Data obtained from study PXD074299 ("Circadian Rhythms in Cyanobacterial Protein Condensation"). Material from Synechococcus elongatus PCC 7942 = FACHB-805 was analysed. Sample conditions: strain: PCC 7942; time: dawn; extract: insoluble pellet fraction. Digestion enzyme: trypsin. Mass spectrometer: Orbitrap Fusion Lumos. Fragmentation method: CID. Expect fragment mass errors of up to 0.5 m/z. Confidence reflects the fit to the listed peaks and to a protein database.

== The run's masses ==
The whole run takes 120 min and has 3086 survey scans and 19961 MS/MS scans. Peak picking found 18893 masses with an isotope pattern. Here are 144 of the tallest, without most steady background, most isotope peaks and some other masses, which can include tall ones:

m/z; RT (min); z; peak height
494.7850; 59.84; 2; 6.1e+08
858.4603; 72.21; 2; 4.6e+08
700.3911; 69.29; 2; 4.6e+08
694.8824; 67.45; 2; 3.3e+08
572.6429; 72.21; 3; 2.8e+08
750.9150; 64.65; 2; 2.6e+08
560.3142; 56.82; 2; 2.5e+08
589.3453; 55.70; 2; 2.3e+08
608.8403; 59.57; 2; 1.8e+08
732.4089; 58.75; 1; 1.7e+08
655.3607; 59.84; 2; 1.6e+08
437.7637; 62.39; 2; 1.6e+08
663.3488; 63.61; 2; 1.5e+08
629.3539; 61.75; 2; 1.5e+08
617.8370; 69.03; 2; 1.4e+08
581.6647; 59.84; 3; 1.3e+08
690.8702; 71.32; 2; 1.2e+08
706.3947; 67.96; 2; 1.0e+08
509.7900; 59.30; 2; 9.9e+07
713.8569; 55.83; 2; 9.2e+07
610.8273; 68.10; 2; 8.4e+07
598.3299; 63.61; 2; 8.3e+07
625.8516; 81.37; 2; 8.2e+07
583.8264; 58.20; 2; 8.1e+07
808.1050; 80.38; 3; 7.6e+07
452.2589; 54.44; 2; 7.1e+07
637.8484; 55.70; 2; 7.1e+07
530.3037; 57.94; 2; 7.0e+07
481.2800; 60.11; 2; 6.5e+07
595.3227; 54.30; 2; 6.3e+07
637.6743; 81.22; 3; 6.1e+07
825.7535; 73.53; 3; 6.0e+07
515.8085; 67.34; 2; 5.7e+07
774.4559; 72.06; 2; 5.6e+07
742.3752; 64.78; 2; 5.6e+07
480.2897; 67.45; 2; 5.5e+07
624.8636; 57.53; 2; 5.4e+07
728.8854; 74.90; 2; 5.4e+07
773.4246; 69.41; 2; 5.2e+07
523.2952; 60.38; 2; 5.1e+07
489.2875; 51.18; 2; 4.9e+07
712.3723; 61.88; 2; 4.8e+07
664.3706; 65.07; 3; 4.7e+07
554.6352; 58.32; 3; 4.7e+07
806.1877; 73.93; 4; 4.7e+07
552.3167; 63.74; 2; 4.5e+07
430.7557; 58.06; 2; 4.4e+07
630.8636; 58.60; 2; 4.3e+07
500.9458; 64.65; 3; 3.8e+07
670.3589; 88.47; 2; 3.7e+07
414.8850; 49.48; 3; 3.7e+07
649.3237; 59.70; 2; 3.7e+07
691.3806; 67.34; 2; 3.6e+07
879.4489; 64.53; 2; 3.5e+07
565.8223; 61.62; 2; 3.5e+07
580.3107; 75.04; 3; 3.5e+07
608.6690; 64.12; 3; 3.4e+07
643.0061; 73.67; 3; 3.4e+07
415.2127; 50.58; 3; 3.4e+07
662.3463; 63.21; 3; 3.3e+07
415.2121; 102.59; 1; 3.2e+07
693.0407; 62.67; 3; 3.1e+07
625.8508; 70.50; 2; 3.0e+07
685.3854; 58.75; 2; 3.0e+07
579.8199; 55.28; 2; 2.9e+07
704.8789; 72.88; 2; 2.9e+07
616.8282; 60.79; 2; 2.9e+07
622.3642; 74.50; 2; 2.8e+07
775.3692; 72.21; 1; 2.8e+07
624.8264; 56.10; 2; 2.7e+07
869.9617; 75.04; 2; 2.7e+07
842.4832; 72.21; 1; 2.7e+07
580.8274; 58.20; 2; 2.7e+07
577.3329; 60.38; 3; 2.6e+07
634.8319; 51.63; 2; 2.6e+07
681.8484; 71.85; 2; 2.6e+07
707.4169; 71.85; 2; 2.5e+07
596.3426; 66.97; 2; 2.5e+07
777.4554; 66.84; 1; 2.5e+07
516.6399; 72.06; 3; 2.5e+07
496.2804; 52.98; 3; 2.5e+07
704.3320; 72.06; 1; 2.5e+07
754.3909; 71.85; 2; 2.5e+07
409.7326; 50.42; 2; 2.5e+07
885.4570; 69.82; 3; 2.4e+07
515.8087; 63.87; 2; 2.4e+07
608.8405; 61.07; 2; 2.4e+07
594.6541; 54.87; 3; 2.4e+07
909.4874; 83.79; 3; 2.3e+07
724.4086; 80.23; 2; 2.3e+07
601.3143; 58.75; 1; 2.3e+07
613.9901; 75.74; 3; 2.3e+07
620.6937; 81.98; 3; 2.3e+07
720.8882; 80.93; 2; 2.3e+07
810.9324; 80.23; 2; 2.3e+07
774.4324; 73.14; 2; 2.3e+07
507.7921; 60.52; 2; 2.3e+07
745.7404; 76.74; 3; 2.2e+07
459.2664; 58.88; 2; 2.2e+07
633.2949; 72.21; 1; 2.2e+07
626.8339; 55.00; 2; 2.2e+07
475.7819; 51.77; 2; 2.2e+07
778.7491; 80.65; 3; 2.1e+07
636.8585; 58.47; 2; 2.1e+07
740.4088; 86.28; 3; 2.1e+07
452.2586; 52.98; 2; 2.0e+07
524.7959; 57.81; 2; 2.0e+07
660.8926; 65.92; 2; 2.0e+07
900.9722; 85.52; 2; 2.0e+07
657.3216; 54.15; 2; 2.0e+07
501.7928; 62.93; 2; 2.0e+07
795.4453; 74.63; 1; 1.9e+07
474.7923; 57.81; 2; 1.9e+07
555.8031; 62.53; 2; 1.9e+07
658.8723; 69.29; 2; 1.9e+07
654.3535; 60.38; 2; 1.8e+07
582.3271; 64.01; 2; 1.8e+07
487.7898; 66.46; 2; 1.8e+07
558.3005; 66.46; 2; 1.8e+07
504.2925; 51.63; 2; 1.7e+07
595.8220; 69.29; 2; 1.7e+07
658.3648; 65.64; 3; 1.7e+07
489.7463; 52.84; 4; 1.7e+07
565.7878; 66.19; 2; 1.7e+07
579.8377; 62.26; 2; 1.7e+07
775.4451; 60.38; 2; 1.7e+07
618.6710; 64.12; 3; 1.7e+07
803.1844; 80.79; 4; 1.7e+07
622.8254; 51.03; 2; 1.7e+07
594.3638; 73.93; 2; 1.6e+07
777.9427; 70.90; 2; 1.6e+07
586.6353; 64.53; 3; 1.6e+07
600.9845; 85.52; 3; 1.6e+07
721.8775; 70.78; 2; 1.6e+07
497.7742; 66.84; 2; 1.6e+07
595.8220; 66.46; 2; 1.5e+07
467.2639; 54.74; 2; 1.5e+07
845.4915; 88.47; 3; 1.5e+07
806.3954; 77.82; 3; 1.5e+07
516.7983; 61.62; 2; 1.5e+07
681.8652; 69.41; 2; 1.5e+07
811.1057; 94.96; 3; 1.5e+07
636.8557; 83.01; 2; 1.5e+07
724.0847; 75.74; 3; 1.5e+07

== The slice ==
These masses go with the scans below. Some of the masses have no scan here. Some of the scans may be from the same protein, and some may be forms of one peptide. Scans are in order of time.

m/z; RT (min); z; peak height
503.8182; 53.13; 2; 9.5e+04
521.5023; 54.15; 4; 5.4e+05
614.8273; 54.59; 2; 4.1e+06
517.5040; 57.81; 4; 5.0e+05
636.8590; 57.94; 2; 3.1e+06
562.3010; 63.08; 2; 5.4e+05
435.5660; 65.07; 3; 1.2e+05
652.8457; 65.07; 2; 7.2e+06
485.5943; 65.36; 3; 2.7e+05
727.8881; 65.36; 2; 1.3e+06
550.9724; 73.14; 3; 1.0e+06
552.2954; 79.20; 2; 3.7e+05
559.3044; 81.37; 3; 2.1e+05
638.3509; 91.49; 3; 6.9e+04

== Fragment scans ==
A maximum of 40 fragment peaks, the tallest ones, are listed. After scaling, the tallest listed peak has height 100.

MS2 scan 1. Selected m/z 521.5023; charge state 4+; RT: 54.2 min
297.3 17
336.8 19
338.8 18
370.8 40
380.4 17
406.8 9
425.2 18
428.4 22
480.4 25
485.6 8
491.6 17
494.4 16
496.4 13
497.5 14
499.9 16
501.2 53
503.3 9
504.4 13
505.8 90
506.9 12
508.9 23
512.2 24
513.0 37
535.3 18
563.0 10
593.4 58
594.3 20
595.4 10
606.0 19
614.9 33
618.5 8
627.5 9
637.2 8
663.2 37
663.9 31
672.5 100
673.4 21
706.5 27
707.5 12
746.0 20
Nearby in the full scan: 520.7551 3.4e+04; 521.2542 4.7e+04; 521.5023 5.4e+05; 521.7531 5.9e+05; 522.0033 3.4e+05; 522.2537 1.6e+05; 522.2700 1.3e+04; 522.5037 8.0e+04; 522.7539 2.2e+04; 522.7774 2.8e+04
Ions assigned:
336.8,b4 2+
370.8,y6 2+
380.4,b5 2+
425.2,y3
428.4,y7 2+
480.4,b7 2+
485.6,y8 2+
496.4,y4
499.9,b8-H2O 2+
508.9,b8 2+
535.3,b3
563.0,y10 2+
593.4,y5
594.3,y5 iso1
606.0,b10-H2O 2+
614.9,b10 2+
618.5,y11-H2O 2+
627.5,y11 2+
663.2,y12 2+
672.5,b11 2+ or b4
706.5,y13 2+
746.0,b12 2+
Rank 1: [TMT6plex]-AYAHSAEGPDDM[Oxidation]PAHIR - 0.99

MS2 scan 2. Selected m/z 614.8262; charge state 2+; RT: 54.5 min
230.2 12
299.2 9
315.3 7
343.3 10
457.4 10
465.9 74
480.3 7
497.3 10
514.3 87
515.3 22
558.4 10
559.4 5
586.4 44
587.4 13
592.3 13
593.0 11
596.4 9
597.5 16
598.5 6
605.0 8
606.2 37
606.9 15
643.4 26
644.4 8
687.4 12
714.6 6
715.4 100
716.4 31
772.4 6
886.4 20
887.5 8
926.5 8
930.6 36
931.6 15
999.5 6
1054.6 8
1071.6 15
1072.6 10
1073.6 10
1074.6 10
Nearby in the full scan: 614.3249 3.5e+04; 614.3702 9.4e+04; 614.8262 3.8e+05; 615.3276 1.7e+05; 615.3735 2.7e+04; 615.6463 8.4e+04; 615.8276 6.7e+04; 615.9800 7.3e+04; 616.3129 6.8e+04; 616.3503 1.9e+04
Ions assigned:
315.3,a1
343.3,b1
457.4,b2
497.3,y4-NH3
514.3,y4
515.3,y4 iso1
558.4,a3
586.4,b3
587.4,b3 iso1
606.2,p-H2O 2+
643.4,y5
644.4,y5 iso1
687.4,a4
715.4,b4
716.4,b4 iso1
772.4,y6
886.4,y7
887.5,y7 iso1
926.5,b6
1054.6,b7
Rank 1: [TMT6plex]-LNEEPNQR - 0.99

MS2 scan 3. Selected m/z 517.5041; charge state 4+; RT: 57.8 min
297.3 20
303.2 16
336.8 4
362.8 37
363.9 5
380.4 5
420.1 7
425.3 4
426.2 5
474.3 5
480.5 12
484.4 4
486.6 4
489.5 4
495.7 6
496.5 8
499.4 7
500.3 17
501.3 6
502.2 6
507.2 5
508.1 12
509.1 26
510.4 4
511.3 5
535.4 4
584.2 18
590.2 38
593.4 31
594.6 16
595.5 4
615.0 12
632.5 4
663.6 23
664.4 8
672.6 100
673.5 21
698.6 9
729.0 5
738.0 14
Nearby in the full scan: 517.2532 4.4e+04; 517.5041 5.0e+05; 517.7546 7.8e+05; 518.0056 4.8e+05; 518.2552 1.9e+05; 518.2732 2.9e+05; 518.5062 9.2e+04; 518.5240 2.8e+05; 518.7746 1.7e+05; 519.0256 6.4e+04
Against scan 1, the neutral mass is about 15.99 Da lighter. The peaks in common include that scan's b3, b7 2+, b8 2+, b10 2+, y3, y4 and y5. Moved by the same mass, divided by the ion's charge: that scan's b12 2+ to 738.0, y6 2+ to 362.8, y13 2+ to 698.6.
Ions assigned:
297.3,y5 2+
362.8,y6 2+
425.3,y3
480.5,b7 2+
496.5,y4
509.1,b8 2+
535.4,b3
593.4,y5
594.6,y5 iso1
615.0,b10 2+
663.6,b11-H2O 2+
672.6,b4 or b11 2+
698.6,y13 2+
738.0,b12 2+
Rank 1: [TMT6plex]-AYAHSAEGPDDMPAHIR - 0.99

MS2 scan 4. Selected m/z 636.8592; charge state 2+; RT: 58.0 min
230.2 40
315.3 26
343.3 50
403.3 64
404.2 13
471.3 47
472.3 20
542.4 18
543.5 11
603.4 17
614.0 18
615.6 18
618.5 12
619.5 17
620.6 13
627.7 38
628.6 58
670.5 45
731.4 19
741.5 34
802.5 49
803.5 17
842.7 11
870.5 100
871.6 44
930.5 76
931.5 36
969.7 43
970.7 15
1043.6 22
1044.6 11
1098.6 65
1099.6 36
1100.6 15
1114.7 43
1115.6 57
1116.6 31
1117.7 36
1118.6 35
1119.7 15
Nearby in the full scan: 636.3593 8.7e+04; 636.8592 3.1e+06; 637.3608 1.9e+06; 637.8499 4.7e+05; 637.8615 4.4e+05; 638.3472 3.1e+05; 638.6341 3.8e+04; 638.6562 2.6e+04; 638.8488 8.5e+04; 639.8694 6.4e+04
Ions assigned:
315.3,a1
343.3,b1
403.3,y3
404.2,y3 iso1
471.3,b2
472.3,b2 iso1
542.4,b3
603.4,y5
627.7,p-H2O 2+
670.5,b4
731.4,y6
741.5,b5
802.5,y7
803.5,y7 iso1
870.5,b6
871.6,b6 iso1
930.5,y8
931.5,y8 iso1
969.7,b7
970.7,b7 iso1
1098.6,b8
1099.6,b8 iso1
Rank 1: [TMT6plex]-LQAQAEVER - 0.99

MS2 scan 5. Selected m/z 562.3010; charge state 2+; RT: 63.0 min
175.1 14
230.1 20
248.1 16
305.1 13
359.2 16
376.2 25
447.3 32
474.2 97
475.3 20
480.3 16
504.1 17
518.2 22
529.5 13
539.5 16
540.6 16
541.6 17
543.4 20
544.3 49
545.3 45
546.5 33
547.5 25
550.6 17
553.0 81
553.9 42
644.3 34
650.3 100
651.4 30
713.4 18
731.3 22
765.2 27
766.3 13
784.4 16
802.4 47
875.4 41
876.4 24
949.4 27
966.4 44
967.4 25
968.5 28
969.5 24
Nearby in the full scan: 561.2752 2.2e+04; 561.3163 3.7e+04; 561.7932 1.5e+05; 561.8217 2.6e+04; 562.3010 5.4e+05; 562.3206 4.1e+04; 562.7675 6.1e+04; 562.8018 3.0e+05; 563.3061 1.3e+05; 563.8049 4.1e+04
Ions assigned:
175.1,y1
305.1,y2-NH3
359.2,b1
376.2,y3-NH3
474.2,b2
475.3,b2 iso1
480.3,y4
553.0,p-H2O 2+
644.3,b4
650.3,y6
651.4,y6 iso1
713.4,b5-H2O
731.3,b5
784.4,b6-H2O
802.4,b6
949.4,b7
Rank 1: [TMT6plex]-EDAVSAFR - 0.99

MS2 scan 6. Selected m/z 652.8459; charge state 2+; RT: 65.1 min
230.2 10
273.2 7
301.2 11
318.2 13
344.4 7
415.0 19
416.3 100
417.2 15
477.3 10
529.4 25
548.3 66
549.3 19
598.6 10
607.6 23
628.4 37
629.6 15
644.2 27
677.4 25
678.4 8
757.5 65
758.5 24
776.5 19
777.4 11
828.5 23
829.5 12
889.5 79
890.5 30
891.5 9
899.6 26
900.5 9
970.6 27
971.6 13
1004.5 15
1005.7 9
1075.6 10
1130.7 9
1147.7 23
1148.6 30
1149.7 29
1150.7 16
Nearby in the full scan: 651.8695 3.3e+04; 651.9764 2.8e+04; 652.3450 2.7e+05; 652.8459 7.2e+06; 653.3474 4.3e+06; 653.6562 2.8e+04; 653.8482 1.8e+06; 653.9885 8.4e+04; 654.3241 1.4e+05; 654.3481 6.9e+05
Ions assigned:
273.2,a1
301.2,b1
318.2,y2-NH3
416.3,b2
417.2,b2 iso1
477.3,y4
529.4,b3
548.3,y5
549.3,y5 iso1
628.4,b4
629.6,b4 iso1
644.2,p-H2O 2+
677.4,y6
678.4,y6 iso1
757.5,b5
758.5,b5 iso1
776.5,y7
777.4,y7 iso1
828.5,b6
829.5,b6 iso1
889.5,y8
890.5,y8 iso1
899.6,b7
900.5,b7 iso1
970.6,b8
971.6,b8 iso1
1004.5,y9
1005.7,y9 iso1
1130.7,b9
Rank 1: [TMT6plex]-ADLVEAAAC[Carbamidomethyl]R - 0.99

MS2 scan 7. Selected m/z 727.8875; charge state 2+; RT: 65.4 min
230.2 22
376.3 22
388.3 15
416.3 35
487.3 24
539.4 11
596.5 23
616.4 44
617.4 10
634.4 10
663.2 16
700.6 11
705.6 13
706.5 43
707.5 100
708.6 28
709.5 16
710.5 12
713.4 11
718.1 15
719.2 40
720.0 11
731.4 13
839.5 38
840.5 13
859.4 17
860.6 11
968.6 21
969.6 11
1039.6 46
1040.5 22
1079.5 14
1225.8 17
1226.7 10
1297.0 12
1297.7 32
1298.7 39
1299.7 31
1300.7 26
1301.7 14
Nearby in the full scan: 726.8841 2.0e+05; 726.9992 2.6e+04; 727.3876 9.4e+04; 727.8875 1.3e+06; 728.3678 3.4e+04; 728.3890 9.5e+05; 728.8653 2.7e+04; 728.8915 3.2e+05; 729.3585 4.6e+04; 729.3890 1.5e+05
Ions assigned:
376.3,y1
388.3,a1
416.3,b1
487.3,b2
539.4,y2
596.5,y3
616.4,b3
617.4,b3 iso1
707.5,y4-NH3
708.6,y4-NH3 iso1
713.4,b4-H2O
719.2,p-H2O 2+
731.4,b4
839.5,y5
840.5,y5 iso1
859.4,b5
860.6,b5 iso1
968.6,y6
969.6,y6 iso1
1039.6,y7
1040.5,y7 iso1
1079.5,b7
Rank 1: [TMT6plex]-WAEDQGYK[TMT6plex] - 0.99

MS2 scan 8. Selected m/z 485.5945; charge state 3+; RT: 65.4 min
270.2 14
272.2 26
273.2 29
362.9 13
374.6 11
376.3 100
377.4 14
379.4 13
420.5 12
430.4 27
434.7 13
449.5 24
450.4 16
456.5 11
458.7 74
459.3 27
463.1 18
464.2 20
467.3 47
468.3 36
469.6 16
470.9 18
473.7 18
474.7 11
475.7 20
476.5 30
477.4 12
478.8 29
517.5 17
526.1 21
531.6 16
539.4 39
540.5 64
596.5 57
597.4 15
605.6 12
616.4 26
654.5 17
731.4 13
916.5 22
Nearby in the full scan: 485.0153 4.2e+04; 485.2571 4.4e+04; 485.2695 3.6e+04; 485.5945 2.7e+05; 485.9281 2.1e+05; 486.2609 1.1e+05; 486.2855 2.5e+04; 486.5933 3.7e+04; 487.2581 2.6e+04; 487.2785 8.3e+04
Same neutral mass as scan 7, at another charge and at about the same time. The peaks in common include scan 7's b3, b4, y1, y2 and y3.
Ions assigned:
270.2,y2 2+
362.9,y4 2+
376.3,y1
377.4,y1 iso1
420.5,y5 2+
430.4,b5 2+
458.7,b6 2+
539.4,y2
540.5,b7 2+
596.5,y3
597.4,y3 iso1
616.4,b3
731.4,b4
916.5,b6
Rank 1: [TMT6plex]-WAEDQGYK[TMT6plex] - 0.99

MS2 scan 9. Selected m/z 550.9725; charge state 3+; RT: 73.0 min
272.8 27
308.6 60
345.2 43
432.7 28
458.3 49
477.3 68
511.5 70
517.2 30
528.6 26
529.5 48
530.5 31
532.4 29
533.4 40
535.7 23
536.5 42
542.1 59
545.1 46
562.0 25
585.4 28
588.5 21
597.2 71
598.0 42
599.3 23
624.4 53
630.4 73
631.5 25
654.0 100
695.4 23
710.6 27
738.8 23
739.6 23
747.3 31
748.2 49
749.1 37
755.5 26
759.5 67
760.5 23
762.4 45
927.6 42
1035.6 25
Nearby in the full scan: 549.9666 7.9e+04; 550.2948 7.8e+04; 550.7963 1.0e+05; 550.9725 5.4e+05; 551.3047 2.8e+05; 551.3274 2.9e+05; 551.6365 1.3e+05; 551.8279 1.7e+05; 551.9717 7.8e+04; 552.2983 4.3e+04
Ions assigned:
308.6,b3 2+
345.2,y3 or b1
458.3,y4
511.5,b6 2+
529.5,y5
545.1,p-H2O 3+
562.0,b7 2+
588.5,b8-H2O 2+
597.2,b8 2+
599.3,b3-NH3
630.4,y6
631.5,y6 iso1
654.0,y11 2+ or b9 2+
710.6,b10 2+
738.8,b11 2+
759.5,y7
760.5,y7 iso1
762.4,b4-NH3
1035.6,y9
Rank 1: [TMT6plex]-DRDYIETAILGR - 0.99

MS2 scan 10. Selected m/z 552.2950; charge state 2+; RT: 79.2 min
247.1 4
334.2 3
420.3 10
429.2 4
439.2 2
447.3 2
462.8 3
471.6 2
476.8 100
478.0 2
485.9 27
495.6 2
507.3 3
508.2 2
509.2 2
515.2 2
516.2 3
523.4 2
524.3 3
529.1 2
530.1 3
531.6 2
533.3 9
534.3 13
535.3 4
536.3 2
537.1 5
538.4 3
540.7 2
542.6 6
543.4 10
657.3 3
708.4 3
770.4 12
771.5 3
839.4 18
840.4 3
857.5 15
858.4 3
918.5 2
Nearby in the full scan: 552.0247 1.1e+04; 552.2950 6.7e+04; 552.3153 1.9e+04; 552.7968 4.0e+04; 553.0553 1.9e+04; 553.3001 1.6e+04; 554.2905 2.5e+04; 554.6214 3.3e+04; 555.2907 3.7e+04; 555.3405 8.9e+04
Ions assigned:
247.1,y2
334.2,y3
429.2,y4-H2O
447.3,y4
543.4,p-H2O 2+
657.3,b3
770.4,b4
771.5,b4 iso1
839.4,b5-H2O
840.4,b5-H2O iso1
857.5,b5
858.4,b5 iso1
Rank 1: [TMT6plex]-YTYLSLD - 0.95

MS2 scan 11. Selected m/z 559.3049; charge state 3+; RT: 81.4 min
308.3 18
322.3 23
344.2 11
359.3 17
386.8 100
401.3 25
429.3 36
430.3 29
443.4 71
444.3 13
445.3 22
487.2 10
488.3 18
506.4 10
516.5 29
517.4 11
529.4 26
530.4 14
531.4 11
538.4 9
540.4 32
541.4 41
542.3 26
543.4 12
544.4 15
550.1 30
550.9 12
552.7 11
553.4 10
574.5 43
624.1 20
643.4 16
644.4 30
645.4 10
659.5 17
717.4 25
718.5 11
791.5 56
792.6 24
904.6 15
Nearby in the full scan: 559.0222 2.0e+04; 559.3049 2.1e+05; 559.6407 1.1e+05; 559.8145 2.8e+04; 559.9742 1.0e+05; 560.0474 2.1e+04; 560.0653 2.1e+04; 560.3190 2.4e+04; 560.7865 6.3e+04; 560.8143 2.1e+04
Ions assigned:
322.3,b3 2+
359.3,y3 or b1
386.8,b4 2+
430.3,y4
443.4,b5 2+
488.3,b2-H2O
506.4,b2
529.4,y5
553.4,p-H2O 3+
574.5,b7 2+
624.1,b8 2+
643.4,b3
644.4,y6
645.4,y6 iso1
659.5,y11 2+ or b9 2+
791.5,y7
792.6,y7 iso1
904.6,y8
Rank 1: [TMT6plex]-EFHEIFDVAALR - 0.99

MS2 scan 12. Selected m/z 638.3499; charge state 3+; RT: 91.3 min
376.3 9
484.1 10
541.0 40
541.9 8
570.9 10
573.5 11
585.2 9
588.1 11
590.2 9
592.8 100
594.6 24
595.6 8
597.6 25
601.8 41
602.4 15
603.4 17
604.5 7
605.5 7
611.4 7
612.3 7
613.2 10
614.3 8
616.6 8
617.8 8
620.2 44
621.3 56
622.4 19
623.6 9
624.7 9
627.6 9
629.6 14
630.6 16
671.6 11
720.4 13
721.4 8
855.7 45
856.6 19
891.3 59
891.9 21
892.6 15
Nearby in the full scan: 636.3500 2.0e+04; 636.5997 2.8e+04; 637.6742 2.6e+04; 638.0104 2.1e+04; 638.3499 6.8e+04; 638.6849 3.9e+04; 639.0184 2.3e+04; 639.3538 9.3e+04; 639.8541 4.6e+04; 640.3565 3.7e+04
Ions assigned:
484.1,b7 2+
541.0,b8 2+
597.6,b9 2+
613.2,b4
720.4,y6
855.7,b13 2+
891.3,b14 2+
Rank 1: [TMT6plex]-ATPNPEQLLFQQLAN - 0.60

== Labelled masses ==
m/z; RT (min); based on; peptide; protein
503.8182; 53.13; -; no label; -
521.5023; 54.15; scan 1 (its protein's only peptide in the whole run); [TMT6plex]-AYAHSAEGPDDM[Oxidation]PAHIR; YjbQ family protein (Q31S59) (rests on one peptide)
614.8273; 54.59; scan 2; [TMT6plex]-LNEEPNQR; speA
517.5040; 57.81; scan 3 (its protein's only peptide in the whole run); [TMT6plex]-AYAHSAEGPDDMPAHIR; YjbQ family protein (Q31S59) (rests on one peptide)
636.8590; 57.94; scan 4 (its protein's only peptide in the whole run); [TMT6plex]-LQAQAEVER; Membrane protease subunit (Q31L98) (rests on one peptide)
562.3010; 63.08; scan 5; [TMT6plex]-EDAVSAFR; speA
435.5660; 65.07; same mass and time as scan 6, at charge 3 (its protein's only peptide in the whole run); [TMT6plex]-ADLVEAAAC[Carbamidomethyl]R; Aluminum resistance protein-like (Q54763) (rests on one peptide)
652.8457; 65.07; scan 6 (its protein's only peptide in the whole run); [TMT6plex]-ADLVEAAAC[Carbamidomethyl]R; Aluminum resistance protein-like (Q54763) (rests on one peptide)
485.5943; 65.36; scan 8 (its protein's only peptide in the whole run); [TMT6plex]-WAEDQGYK[TMT6plex]; prfB (rests on one peptide)
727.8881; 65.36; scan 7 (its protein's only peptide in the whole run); [TMT6plex]-WAEDQGYK[TMT6plex]; prfB (rests on one peptide)
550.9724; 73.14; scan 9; [TMT6plex]-DRDYIETAILGR; speA
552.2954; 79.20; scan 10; [TMT6plex]-YTYLSLD; speA
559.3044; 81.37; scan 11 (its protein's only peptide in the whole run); [TMT6plex]-EFHEIFDVAALR; Metal dependent phosphohydrolase (Q31NG2) (rests on one peptide)
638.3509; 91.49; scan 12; [TMT6plex]-ATPNPEQLLFQQLAN (uncertain); opcA, if the peptide is right

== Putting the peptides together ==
- Scans 2, 5, 9 and 10: 4 peptides of Biosynthetic arginine decarboxylase (speA, Q31PF2). These scans cover residues 167-178, 416-423, 499-506 and 641-647 of its 647 residues.